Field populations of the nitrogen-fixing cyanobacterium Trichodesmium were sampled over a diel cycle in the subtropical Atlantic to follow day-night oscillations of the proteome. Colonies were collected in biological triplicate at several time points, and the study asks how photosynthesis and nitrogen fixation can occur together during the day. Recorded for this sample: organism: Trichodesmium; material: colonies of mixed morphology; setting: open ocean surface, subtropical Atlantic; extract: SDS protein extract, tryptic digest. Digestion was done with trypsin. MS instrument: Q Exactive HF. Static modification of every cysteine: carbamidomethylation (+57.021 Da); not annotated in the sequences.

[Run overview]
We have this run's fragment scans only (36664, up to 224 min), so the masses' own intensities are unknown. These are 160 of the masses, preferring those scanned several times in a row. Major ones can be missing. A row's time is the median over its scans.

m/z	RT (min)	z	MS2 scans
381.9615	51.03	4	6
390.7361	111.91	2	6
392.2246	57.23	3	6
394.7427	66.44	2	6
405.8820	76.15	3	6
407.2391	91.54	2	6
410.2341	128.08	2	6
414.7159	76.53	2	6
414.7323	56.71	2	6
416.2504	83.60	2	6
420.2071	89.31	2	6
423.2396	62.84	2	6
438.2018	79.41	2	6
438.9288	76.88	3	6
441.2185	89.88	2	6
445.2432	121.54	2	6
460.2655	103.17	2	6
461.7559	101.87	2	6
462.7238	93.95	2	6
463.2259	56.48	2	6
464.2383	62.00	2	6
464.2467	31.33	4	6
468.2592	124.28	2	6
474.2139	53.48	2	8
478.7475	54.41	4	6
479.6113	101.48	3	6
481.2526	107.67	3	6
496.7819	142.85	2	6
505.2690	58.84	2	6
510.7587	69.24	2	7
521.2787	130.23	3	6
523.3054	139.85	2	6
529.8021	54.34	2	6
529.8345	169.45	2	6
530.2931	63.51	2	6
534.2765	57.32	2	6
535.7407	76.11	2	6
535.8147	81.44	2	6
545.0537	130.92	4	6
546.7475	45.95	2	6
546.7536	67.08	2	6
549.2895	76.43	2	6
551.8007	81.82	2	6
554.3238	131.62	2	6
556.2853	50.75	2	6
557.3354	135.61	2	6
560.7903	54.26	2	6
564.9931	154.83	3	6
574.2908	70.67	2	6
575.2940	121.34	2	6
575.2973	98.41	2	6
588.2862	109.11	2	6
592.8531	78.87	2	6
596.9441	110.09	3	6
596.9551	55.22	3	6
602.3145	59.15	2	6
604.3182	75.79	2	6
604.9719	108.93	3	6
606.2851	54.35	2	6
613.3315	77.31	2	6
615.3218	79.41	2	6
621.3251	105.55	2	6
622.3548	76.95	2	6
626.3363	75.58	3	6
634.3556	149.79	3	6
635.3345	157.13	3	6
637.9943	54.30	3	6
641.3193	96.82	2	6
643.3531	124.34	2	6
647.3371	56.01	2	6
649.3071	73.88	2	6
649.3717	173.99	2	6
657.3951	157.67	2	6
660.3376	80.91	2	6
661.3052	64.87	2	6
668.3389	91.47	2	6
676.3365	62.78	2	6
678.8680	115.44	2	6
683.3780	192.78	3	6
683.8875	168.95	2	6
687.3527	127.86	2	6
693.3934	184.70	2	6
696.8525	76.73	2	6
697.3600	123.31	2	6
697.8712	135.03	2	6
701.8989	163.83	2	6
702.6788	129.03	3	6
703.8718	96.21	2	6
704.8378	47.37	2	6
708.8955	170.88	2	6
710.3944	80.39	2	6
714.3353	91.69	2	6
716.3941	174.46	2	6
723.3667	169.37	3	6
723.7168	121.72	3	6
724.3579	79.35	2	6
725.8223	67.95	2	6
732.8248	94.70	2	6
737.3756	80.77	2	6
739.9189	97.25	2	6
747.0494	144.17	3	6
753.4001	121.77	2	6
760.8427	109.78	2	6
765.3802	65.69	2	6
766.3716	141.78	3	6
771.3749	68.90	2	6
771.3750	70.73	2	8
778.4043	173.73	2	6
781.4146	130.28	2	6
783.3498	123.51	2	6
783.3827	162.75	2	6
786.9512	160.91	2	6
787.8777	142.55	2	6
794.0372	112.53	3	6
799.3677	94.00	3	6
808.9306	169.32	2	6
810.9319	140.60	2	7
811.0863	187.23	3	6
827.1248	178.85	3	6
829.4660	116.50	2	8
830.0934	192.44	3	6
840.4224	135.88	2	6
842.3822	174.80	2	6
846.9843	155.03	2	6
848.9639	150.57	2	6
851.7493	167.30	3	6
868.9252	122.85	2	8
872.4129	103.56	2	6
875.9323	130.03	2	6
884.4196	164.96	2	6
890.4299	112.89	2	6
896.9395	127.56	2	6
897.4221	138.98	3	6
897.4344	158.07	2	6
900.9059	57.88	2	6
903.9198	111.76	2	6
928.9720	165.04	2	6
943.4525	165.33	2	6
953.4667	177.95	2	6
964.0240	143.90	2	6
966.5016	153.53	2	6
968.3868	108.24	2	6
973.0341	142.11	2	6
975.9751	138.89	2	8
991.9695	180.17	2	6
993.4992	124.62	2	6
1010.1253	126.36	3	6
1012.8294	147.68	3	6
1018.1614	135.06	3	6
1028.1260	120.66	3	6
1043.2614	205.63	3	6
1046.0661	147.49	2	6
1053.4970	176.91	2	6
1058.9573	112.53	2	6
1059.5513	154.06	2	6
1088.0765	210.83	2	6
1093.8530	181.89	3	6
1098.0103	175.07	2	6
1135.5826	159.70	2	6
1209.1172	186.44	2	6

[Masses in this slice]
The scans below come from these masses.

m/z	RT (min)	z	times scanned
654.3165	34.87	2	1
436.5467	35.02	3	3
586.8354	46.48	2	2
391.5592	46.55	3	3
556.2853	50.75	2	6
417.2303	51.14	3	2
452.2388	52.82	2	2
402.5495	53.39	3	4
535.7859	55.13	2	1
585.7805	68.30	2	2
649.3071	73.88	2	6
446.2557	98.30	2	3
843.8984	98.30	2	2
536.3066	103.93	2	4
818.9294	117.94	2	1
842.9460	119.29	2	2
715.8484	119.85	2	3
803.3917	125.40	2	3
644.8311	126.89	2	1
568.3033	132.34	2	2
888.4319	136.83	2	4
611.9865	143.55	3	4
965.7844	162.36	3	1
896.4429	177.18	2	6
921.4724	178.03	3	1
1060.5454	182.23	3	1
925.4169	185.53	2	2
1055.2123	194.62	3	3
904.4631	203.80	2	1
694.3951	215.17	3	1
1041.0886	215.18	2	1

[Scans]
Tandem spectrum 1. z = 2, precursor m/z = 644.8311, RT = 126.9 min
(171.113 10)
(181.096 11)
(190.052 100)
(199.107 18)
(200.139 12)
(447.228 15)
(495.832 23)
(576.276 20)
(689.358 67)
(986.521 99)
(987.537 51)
Likeliest peptide: [+42.0106]-M[+15.9949]IPTVIEQSGR (firm)
Fragment assignments: b1 190.052, y9 986.521, y6 689.358, int. PT 199.107, y4 447.228, int. PT-H2O 181.096, int. PT-CO 171.113

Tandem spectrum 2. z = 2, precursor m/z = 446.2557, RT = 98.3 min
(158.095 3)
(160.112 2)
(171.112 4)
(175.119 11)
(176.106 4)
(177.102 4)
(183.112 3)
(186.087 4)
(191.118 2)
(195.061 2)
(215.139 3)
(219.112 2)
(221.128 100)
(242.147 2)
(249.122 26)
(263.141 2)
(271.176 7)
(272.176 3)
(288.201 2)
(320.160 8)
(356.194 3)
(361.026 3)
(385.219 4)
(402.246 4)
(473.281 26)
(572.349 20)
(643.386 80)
Likeliest peptide: TFAVANLR (firm)
Fragment assignments: a2 221.128, y6 643.386, b2 249.122, y4 473.281, y5 572.349, y1 175.119, b3 320.160, y2-NH3 271.176, int. AV 171.112, y3-NH3 385.219, y3 402.246, int. AN 186.087, int. AVAN 356.194, int. FA 219.112, int. FA-CO 191.118, int. AVA 242.147, y2 288.201

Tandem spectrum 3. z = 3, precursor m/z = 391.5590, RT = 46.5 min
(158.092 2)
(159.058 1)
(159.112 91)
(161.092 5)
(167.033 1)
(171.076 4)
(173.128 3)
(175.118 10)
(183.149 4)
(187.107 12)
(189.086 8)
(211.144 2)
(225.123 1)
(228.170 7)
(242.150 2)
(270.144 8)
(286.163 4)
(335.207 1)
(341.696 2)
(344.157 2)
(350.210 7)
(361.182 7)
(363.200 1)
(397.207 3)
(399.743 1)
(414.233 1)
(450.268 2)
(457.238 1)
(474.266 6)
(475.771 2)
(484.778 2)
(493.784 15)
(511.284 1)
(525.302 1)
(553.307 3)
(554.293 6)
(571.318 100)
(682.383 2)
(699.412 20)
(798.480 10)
Likeliest peptide: SVSTVKPLGER (firm)
Fragment assignments: y5 571.318, a2 159.112, y9 2+ 493.784, b2 187.107, y7 798.480, y1 175.118, int. ST 189.086, y3 361.182, int. VK 228.170, y5-NH3 554.293, y4 474.266, int. ST-CO 161.092, y5 2+ 286.163, int. PL-CO 183.149, int. ST-H2O 171.076, y5-H2O 553.307, int. PLGE 397.207, y3-NH3 344.157, y9-H2O 2+ 484.778, int. PL 211.144, y1-NH3 158.092, y8 2+ 450.268, y7 2+ 399.743, y4-NH3 457.238

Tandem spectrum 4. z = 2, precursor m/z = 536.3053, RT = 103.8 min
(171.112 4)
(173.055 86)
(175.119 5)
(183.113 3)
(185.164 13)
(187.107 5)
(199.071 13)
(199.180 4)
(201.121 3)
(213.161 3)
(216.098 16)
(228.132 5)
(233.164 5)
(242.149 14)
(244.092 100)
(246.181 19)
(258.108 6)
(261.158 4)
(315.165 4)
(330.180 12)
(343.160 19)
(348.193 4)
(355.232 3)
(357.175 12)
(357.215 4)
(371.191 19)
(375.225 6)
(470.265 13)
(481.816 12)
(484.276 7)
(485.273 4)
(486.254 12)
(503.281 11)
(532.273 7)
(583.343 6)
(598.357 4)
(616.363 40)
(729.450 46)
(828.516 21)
Likeliest peptide: DGAVILQEVK (firm)
Fragment assignments: b3 244.092, b2 173.055, y6 729.450, y5 616.363, y7 828.516, y2 246.181, b4 343.160, int. LQE 371.191, a3 216.098, int. LQ 242.149, int. VI-CO 185.164, int. QEV 357.175, y4-NH3 486.254, y4 503.281, int. ILQE 484.276, y3 375.225, int. QE 258.108, int. GAV 228.132, y4-H2O 485.273, y3-H2O 357.215, int. AV 171.112, a4 315.165, y5-H2O 598.357, int. VI 213.161, int. ILQ 355.232

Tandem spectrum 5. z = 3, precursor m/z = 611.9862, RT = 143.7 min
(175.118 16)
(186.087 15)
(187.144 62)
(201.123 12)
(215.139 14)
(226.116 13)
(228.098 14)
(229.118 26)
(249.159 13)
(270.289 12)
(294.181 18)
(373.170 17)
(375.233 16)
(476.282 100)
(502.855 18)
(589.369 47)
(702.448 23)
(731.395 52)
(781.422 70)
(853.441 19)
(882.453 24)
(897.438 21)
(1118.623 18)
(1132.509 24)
Likeliest peptide: AGGSTGERPFGDIITSIR (firm)
Fragment assignments: y4 476.282, y14 2+ 781.422, int. IT-CO 187.144, y5 589.369, int. DI 229.118, b12 1132.509, y6 702.448, y16 2+ 853.441, y10 1118.623, y3 375.233, y1 175.118, b3 186.087, int. IT 215.139, int. SI 201.123

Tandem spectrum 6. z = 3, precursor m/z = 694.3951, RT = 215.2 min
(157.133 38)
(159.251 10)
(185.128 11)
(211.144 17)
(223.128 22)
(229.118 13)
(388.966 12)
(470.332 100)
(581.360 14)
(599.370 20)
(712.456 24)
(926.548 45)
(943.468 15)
Likeliest peptide: ALDSGAVESLVIDVIEPLIK (good)
Fragment assignments: y4 470.332, y8 926.548, a2 157.133, y6 712.456, y5 599.370, int. PL 211.144, b10 943.468, y5-H2O 581.360, int. LD 229.118, b2 185.128

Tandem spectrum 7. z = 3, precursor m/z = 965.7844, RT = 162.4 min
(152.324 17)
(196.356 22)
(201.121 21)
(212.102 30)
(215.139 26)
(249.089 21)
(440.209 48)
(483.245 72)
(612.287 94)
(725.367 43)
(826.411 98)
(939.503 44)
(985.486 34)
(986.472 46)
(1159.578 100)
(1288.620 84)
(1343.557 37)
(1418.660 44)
Likeliest peptide: LGTM[+15.9949]GEYGTPNIDIEEGYITIEHNGR (good)
Fragment assignments: y10 1159.578, y7 826.411, y5 612.287, y11 1288.620, y4 483.245, y8 939.503, y6 725.367, y17 2+ 985.486, int. PN 212.102, int. IT 215.139, int. TM[+15.9949] 249.089

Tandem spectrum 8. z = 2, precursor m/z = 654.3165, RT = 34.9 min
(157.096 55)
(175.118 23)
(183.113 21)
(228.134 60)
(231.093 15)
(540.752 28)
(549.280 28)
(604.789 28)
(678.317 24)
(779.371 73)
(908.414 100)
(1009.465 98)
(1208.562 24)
Likeliest peptide: VGAATETEMKDR (firm)
Fragment assignments: y7 908.414, y8 1009.465, y6 779.371, b3 228.134, b2 157.096, y4 549.280, y9 2+ 540.752, y11 2+ 604.789, y5 678.317, y11 1208.562, y1 175.118

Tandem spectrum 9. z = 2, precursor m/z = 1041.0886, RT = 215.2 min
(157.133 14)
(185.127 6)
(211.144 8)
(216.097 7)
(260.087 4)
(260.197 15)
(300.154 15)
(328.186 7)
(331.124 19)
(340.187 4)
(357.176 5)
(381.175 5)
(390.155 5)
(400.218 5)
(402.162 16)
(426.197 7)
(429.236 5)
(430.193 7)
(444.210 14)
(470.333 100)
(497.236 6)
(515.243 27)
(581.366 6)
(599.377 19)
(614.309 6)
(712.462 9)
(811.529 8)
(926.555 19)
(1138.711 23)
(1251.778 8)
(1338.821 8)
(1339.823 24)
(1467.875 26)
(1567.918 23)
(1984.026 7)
Same neutral mass as scan 6, in a different charge state and at about the same time. Recurring here: that scan's b2, y4, y5, y6 and y8.
Likeliest peptide: ALDSGAVESLVIDVIEPLIK (firm)
Fragment assignments: y4 470.333, b6 515.243, y13 1467.875, y10 1138.711, y8 926.555, int. DSGA 331.124, y5 599.377, b3 300.154, y2 260.197, a2 157.133, b5 444.210, y6 712.462, y12 1338.821, int. PL 211.144, y7 811.529, y11 1251.778, int. SGA 216.097, b5-H2O 426.197, int. VID 328.186, b7 614.309, y5-H2O 581.366, b6-H2O 497.236, b2 185.127, int. VESL 429.236, int. GAVE 357.176, int. IEP 340.187, int. DSG 260.087

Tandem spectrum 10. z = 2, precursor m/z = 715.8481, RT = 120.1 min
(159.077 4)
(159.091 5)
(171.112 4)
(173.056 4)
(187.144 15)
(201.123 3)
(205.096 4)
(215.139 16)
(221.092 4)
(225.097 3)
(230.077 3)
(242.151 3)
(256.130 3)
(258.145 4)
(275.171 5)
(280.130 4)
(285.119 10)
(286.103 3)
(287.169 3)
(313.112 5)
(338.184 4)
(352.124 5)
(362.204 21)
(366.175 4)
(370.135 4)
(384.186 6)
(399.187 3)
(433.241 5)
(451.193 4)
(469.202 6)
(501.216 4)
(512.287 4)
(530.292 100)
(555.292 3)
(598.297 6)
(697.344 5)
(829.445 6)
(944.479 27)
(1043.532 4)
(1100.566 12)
Likeliest peptide: GDGTGVDLWPASQK (firm)
Fragment assignments: y5 530.292, y8 944.479, y3 362.204, y10 1100.566, b6-H2O 469.202, int. PASQ 384.186, y7 829.445, y4 433.241, W immonium 159.091, b4-H2O 313.112, y2 275.171, y2-NH3 258.145, y5-H2O 512.287, b2 173.056, y9 1043.532, int. GT 159.077, b5-H2O 370.135, int. PAS 256.130, b3 230.077

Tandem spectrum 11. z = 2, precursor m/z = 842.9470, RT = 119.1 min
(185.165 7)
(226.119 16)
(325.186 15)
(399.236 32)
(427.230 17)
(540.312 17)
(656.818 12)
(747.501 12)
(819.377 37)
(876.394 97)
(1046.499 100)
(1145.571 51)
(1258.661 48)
Likeliest peptide: AGAAGVLVGIGPGAACTSR (good)
Fragment assignments: y11 1046.499, y9 876.394, y12 1145.571, y13 1258.661, y8 819.377, a6 399.236, b7 540.312, b6 427.230, int. PGA 226.119, int. GIGP 325.186

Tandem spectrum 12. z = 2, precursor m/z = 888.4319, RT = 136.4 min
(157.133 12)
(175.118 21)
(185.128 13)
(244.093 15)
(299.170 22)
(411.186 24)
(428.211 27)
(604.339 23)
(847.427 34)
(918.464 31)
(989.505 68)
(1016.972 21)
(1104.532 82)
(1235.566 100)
Likeliest peptide: LANELMDAANETGSAIR (firm)
Fragment assignments: y12 1235.566, y11 1104.532, y10 989.505, y8 847.427, y9 918.464, b4 428.211, b4-NH3 411.186, y6 604.339, b3 299.170, y1 175.118, int. NE 244.093, b2 185.128, a2 157.133

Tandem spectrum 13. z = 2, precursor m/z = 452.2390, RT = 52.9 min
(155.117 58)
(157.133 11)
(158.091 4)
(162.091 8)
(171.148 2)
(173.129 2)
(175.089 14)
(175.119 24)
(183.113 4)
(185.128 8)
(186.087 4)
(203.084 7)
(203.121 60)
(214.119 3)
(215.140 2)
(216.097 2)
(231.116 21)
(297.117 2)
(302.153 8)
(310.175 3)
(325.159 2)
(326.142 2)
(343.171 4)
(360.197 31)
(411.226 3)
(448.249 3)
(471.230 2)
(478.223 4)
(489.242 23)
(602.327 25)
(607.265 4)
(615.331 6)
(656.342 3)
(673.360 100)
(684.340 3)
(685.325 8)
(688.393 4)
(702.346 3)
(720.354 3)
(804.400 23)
Likeliest peptide: VMALEGQR (firm)
Fragment assignments: y6 673.360, a2 203.121, y3 360.197, y5 602.327, y1 175.119, y4 489.242, y7 804.400, b2 231.116, int. MA-CO 175.089, int. AL-CO 157.133, int. AL 185.128, b3 302.153, int. MA 203.084, y1-NH3 158.091, int. GQ 186.087, y3-NH3 343.171, y6-NH3 656.342, y4-H2O 471.230

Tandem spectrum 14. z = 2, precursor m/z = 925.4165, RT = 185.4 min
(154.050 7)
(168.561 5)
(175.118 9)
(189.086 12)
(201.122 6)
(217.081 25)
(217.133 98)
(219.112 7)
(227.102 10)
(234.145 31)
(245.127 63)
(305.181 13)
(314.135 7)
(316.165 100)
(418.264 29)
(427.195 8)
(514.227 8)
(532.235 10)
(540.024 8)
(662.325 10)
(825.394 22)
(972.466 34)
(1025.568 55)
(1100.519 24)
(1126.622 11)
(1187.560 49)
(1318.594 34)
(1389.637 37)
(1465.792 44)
Likeliest peptide: SEPFAMSQFYED[+14.0157]VASK (tentative); SEPFAMSQFYE[+14.0157]DVASK (speculative)
These differ only in where the modification sits.
Fragment assignments for the first candidate: int. PFA 316.165, int. PF-CO 217.133, int. PF 245.127, y10 1187.560, y12 1389.637, y11 1318.594, y8 972.466, y2 234.145, b2 217.081, y9 1100.519, y7 825.394, y3 305.181, a2 189.086, b5 532.235, y6 662.325, int. EP 227.102, b5-H2O 514.227, b3 314.135, int. FA 219.112

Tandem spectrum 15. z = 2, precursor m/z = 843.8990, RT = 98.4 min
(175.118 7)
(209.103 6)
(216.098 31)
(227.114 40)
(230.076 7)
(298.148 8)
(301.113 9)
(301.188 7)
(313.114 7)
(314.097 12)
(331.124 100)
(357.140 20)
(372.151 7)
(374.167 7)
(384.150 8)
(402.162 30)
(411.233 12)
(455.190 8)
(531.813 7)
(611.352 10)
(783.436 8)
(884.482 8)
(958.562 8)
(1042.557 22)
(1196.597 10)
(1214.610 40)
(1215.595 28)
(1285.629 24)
Likeliest peptide: TNDAAGDGTTTATVLAHA (firm)
Fragment assignments: b3 331.124, y13 1214.610, y2 227.114, b2 216.098, b4 402.162, y14 1285.629, y11 1042.557, y4 411.233, b3-NH3 314.097, y6 611.352, y13-H2O 1196.597, int. NDA 301.113, b4-H2O 384.150, y8 783.436, y3 298.148, y9 884.482, b5-H2O 455.190, a4 374.167, b3-H2O 313.114, int. ND 230.076, int. NDAA 372.151, y2-H2O 209.103

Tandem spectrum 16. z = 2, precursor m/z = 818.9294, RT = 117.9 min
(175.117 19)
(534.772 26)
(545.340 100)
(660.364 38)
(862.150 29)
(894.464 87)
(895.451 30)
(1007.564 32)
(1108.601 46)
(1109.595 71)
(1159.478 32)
Likeliest peptide: QTAEVTIYAN[+0.9840]GTVIR (good)
Fragment assignments: y5 545.340, y8 894.464, y10 1108.601, y6 660.364, y9 1007.564, y1 175.117

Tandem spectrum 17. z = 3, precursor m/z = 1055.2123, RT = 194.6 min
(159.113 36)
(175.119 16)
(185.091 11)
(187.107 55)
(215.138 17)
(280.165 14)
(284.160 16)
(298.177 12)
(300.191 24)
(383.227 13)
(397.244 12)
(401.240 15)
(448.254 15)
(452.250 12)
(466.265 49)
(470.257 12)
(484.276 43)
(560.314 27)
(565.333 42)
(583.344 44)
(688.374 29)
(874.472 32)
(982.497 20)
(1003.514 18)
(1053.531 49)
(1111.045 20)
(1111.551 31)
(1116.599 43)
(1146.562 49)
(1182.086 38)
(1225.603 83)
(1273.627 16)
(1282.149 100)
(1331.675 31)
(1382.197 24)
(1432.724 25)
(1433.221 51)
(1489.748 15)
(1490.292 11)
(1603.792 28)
Likeliest peptide: SVITTVISAADAAGRFPSTSDLESVQGSIQR (firm)
Fragment assignments: y25 2+ 1282.149, y24 2+ 1225.603, b2 187.107, y28 2+ M+1 1433.221, y20 2+ 1053.531, y22 2+ 1146.562, b6-H2O 583.344, b5-H2O 484.276, y10 1116.599, y23 2+ 1182.086, a2 159.113, y8 874.472, y21 2+ M+1 1111.551, y26 2+ 1331.675, y6 688.374, y15 1603.792, y5 560.314, y28 2+ 1432.724, b3 300.191, y27 2+ 1382.197, y18 2+ 982.497, y21 2+ 1111.045, y9 1003.514, int. IT 215.138, y25-NH3 2+ 1273.627, y1 175.119, b4 401.240, b4-H2O 383.227, int. PS 185.091

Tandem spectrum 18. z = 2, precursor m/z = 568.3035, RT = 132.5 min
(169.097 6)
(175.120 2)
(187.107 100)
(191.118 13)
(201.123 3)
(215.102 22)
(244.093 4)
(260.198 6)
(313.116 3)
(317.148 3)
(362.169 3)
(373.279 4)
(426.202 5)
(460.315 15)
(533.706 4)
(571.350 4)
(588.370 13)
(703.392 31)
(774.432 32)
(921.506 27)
Likeliest peptide: DVFADQSLLK (firm)
Fragment assignments: a2 187.107, y7 774.432, y6 703.392, y8 921.506, b2 215.102, y4 460.315, y5 588.370, y2 260.198, int. DQ 244.093, y3 373.279, y5-NH3 571.350, int. SL 201.123, b3 362.169

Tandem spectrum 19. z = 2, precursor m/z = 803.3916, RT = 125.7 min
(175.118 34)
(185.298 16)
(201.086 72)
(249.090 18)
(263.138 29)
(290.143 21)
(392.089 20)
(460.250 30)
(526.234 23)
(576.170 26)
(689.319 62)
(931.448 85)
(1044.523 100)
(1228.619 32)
Likeliest peptide: EAITM[+15.9949]LEINDAVDR (firm)
Fragment assignments: y9 1044.523, y8 931.448, b2 201.086, y6 689.319, y1 175.118, y11-CH4SO 1228.619, y4 460.250, y2 290.143, int. TM[+15.9949] 249.090

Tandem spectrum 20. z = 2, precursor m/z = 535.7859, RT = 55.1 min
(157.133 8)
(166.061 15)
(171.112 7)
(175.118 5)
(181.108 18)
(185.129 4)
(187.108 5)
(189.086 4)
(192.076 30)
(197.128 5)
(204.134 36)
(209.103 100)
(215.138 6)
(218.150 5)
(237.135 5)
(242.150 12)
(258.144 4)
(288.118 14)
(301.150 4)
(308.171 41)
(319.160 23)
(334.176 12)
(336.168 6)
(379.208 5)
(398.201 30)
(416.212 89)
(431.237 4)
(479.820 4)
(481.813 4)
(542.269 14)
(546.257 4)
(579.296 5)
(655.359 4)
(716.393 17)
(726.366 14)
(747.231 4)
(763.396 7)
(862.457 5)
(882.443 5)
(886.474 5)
Likeliest peptide: AHVAYIPN[+0.9840]GK (firm)
Fragment assignments: b2 209.103, y4 416.212, b3 308.171, y2 204.134, y4-H2O 398.201, y3 319.160, a2 181.108, b5 542.269, int. VAY 334.176, int. VA 171.112, y7 763.396, y2-NH3 187.108, b4 379.208, y8 862.457, int. HV 237.135, b6 655.359, y3-H2O 301.150

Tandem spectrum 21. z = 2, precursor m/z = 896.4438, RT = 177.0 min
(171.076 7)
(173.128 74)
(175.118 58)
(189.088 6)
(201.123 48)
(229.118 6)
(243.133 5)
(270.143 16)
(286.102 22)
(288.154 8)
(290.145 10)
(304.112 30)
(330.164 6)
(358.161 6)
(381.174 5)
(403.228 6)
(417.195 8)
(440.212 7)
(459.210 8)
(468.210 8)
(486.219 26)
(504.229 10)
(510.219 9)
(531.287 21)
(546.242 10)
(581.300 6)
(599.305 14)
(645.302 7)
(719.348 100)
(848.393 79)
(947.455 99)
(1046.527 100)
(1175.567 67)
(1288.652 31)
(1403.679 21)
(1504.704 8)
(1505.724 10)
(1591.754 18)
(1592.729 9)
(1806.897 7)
Likeliest peptide: SLSTDLEVVEGMQIDR (firm)
Fragment assignments: y9 1046.527, y6 719.348, y8 947.455, y7 848.393, a2 173.128, y10 1175.567, y1 175.118, b2 201.123, y11 1288.652, int. STD 304.112, b5-H2O 486.219, int. STD-H2O 286.102, y12 1403.679, y4 531.287, y14 1591.754, b3-H2O 270.143, b6-H2O 599.305, y2 290.145, b5 504.229, int. LSTD 417.195, b3 288.154, int. TDLE 459.210, int. ST-H2O 171.076, y5-NH3 645.302, int. DL 229.118, y3 403.228, int. ST 189.088, int. DLE 358.161, int. TDL 330.164, int. LE 243.133

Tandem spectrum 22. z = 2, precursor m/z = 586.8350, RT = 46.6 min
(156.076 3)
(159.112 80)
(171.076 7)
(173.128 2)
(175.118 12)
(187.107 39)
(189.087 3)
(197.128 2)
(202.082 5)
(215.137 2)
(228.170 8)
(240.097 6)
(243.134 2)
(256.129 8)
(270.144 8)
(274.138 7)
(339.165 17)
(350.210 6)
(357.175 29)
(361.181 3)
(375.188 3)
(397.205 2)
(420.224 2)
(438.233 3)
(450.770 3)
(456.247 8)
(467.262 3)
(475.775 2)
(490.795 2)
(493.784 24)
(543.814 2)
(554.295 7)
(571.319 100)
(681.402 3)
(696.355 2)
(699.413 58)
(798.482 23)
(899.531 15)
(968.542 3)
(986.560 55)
Same neutral mass as scan 3, at another charge and at about the same time. Shared peaks include that scan's b2, y1, y3, y5, y7 and y9 2+.
Likeliest peptide: SVSTVKPLGER (firm)
Fragment assignments: y5 571.319, a2 159.112, y9 986.560, b2 187.107, b4-H2O 357.175, y9 2+ 493.784, y7 798.482, y8 899.531, y1 175.118, b3-H2O 256.129, int. VK 228.170, b5-H2O 456.247, int. ST-H2O 171.076, b3 274.138, y5-NH3 554.295, int. ST 189.087, y9-H2O 968.542, b4 375.188, y3 361.181, int. PLGE 397.205

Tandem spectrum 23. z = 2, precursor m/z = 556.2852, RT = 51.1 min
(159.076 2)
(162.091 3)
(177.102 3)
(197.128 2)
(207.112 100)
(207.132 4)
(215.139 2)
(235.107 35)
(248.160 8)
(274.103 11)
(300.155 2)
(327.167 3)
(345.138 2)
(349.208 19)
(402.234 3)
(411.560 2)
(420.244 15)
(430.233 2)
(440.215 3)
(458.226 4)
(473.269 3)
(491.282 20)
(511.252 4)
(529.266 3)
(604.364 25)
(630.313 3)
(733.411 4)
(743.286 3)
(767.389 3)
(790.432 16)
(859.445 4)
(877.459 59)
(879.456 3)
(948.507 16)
Likeliest peptide: YASGELAATTK (firm)
Fragment assignments: a2 207.112, y9 877.459, b2 235.107, y6 604.364, y5 491.282, y3 349.208, y8 790.432, y10 948.507, y4 420.244, int. SGE 274.103, y2 248.160, y7 733.411, y9-H2O 859.445, y4-H2O 402.234, y5-H2O 473.269, y9-H2O 2+ 430.233, int. AS 159.076, int. ASGE 345.138, int. GEL 300.155

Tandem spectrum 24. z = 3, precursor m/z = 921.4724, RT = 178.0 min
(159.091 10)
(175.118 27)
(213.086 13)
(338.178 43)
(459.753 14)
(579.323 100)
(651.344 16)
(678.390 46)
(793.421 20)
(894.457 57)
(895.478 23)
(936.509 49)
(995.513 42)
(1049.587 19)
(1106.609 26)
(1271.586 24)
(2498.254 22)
Likeliest peptide: LPGAPNTITALGLNSAEM[+15.9949]TTDVGAIYR (good)
Fragment assignments: y5 579.323, y8 894.457, b10 936.509, y6 678.390, y2 338.178, y9 995.513, y1 175.118, b12 1106.609, y11 1271.586, y7 793.421, b11 1049.587, b7 651.344

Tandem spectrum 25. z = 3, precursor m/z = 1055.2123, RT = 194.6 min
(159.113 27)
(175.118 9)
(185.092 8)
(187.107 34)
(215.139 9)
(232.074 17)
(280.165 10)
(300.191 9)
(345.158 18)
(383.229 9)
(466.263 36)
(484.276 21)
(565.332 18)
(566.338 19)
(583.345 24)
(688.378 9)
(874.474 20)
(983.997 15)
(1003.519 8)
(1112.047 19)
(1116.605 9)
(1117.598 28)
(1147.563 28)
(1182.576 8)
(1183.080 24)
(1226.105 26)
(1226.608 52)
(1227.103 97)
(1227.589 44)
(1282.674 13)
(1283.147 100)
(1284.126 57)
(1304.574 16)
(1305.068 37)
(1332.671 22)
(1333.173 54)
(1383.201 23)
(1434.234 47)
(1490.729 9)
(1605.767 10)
Likeliest peptide: unknown

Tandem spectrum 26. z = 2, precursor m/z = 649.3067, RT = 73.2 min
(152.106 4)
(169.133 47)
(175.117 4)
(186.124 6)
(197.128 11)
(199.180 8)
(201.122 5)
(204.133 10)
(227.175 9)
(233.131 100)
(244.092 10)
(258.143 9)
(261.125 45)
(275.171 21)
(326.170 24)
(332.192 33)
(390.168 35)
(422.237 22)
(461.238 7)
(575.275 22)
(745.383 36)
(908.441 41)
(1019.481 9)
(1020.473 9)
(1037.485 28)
Likeliest peptide: M[+15.9949]IEYGLNEGQK (firm)
Fragment assignments: a2 233.131, b2 261.125, y8 908.441, y7 745.383, b3 390.168, y3 332.192, y9 1037.485, b3-CH4SO 326.170, y5 575.275, y2 275.171, b2-CH4SO 197.128, int. NE 244.092, y2-NH3 258.143, y9-NH3 1020.473, y9-H2O 1019.481, y4 461.238

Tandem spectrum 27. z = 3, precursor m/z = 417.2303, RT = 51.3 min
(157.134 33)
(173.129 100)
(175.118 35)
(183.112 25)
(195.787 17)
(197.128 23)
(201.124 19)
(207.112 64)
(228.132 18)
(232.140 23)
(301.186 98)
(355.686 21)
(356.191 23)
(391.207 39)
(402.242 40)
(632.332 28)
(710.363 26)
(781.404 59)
Likeliest peptide: LNQIAGNHGIGR (firm)
Fragment assignments: y8 781.404, y4 402.242, y8 2+ 391.207, y1 175.118, y7 710.363, b3 356.191, y2 232.140, y7 2+ 355.686, b2 228.132

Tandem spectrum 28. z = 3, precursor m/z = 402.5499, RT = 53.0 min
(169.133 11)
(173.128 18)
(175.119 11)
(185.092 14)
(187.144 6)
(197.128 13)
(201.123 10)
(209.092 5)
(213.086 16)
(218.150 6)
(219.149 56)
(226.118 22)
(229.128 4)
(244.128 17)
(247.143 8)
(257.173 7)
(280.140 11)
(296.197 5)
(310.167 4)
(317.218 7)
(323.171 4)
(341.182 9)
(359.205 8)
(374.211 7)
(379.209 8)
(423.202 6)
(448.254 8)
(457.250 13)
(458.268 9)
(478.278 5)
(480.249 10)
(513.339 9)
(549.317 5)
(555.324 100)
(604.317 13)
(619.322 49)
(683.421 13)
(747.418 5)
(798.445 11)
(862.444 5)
Likeliest peptide: VFPDKPVTM[+15.9949]R (firm)
Fragment assignments: y5-CH4SO 555.324, a2 219.149, y5 619.322, y6-CH4SO 683.421, y1 175.119, y7-CH4SO 798.445, y8 2+ 480.249, int. PDK 341.182, y3-CH4SO 359.205, b2 247.143, y8-CH4SO 2+ 448.254, y6 2+ 374.211, y3 423.202, y6 747.418, y7 862.444, y5 2+ 310.167

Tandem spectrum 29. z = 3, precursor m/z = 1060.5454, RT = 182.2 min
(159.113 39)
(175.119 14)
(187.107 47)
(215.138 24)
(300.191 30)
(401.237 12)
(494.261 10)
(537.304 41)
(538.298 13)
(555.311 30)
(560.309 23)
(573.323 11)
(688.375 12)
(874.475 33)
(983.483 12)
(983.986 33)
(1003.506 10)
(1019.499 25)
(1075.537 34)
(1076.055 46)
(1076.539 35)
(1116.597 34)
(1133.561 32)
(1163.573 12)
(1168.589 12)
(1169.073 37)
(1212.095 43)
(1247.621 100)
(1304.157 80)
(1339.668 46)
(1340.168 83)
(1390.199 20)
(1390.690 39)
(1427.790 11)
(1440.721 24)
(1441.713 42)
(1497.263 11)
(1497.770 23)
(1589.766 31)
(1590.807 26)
Likeliest peptide: no reliable match

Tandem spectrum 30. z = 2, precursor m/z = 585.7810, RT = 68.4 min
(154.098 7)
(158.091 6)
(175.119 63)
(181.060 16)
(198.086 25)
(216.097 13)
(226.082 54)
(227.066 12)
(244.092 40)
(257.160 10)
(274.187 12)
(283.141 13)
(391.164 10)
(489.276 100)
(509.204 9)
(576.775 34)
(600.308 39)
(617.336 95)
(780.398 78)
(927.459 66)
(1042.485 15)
Likeliest peptide: QDFYQSQVR (firm)
Fragment assignments: y4 489.276, y5 617.336, y6 780.398, y7 927.459, y1 175.119, b2-H2O 226.082, b2 244.092, y5-NH3 600.308, precursor-H2O 2+ 576.775, y8 1042.485, a2 216.097, y2 274.187, b2-NH3 227.066, b3 391.164, y2-NH3 257.160, y1-NH3 158.091

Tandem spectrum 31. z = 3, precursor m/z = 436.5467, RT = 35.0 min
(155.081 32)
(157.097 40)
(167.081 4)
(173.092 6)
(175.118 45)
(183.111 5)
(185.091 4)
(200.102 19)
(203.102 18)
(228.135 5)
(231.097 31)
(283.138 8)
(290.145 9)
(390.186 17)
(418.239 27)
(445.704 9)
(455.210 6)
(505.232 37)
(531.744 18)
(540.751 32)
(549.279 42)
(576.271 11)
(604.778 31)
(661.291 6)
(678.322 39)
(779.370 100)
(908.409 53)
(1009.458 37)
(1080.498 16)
Same neutral mass as scan 8, at another charge and at about the same time. Shared peaks include scan 8's y1, y4, y5, y6, y7, y8, y9 2+ and y11 2+.
Likeliest peptide: VGAATETEMKDR (firm)
Fragment assignments: y6 779.370, y7 908.409, y1 175.118, y4 549.279, b2 157.097, y5 678.322, y8 2+ 505.232, y8 1009.458, int. AT-H2O 155.081, y9 2+ 540.751, int. TE 231.097, y11 2+ 604.778, y3 418.239, int. GAA 200.102, y9-H2O 2+ 531.744, int. TE-CO 203.102, y6 2+ 390.186, y9 1080.498, y10 2+ 576.271, y7-H2O 2+ 445.704, y2 290.145, y5-NH3 661.291, int. AT 173.092, b3 228.135

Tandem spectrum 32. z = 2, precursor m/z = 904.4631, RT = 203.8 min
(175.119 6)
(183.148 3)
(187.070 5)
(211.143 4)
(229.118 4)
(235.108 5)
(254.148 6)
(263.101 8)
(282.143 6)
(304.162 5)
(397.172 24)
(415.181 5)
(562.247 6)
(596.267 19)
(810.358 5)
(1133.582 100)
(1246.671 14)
Likeliest peptide: EGIDFLPLLVDYEER (tentative); EGIDFLPLIVDYEER (speculative)
Leucine and isoleucine cannot be told apart here.
Fragment assignments for the first candidate: y9 1133.582, b4-H2O 397.172, y4 596.267, y10 1246.671, int. DF 263.101, b5 562.247, y1 175.119, b3-H2O 282.143, y6 810.358, int. DF-CO 235.108, b2 187.070, b4 415.181, y2 304.162, int. LP 211.143, int. ID 229.118, int. LP-CO 183.148

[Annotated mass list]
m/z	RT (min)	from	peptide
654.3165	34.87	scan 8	VGAATETEMKDR
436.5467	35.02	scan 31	VGAATETEMKDR
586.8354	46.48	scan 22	SVSTVKPLGER
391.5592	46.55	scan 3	SVSTVKPLGER
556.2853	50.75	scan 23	YASGELAATTK
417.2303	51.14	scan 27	LNQIAGNHGIGR
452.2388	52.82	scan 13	VMALEGQR
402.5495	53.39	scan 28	VFPDKPVTM[+15.9949]R
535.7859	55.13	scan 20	AHVAYIPN[+0.9840]GK
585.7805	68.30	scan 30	QDFYQSQVR
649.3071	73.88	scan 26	M[+15.9949]IEYGLNEGQK
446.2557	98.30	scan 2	TFAVANLR
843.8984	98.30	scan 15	TNDAAGDGTTTATVLAHA
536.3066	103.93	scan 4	DGAVILQEVK
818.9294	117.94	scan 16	QTAEVTIYAN[+0.9840]GTVIR
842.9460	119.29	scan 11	AGAAGVLVGIGPGAACTSR
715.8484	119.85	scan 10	GDGTGVDLWPASQK
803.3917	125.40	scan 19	EAITM[+15.9949]LEINDAVDR
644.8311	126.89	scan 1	[+42.0106]-M[+15.9949]IPTVIEQSGR
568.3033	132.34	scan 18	DVFADQSLLK
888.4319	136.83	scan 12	LANELMDAANETGSAIR
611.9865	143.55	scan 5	AGGSTGERPFGDIITSIR
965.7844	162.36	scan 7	LGTM[+15.9949]GEYGTPNIDIEEGYITIEHNGR
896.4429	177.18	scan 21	SLSTDLEVVEGMQIDR
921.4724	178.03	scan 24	LPGAPNTITALGLNSAEM[+15.9949]TTDVGAIYR
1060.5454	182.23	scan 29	unknown
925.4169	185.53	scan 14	SEPFAMSQFYED[+14.0157]VASK (only a guess)
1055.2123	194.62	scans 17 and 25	SVITTVISAADAAGRFPSTSDLESVQGSIQR
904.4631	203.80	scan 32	EGIDFLPLLVDYEER (I or L uncertain)
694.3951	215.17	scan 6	ALDSGAVESLVIDVIEPLIK
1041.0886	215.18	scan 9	ALDSGAVESLVIDVIEPLIK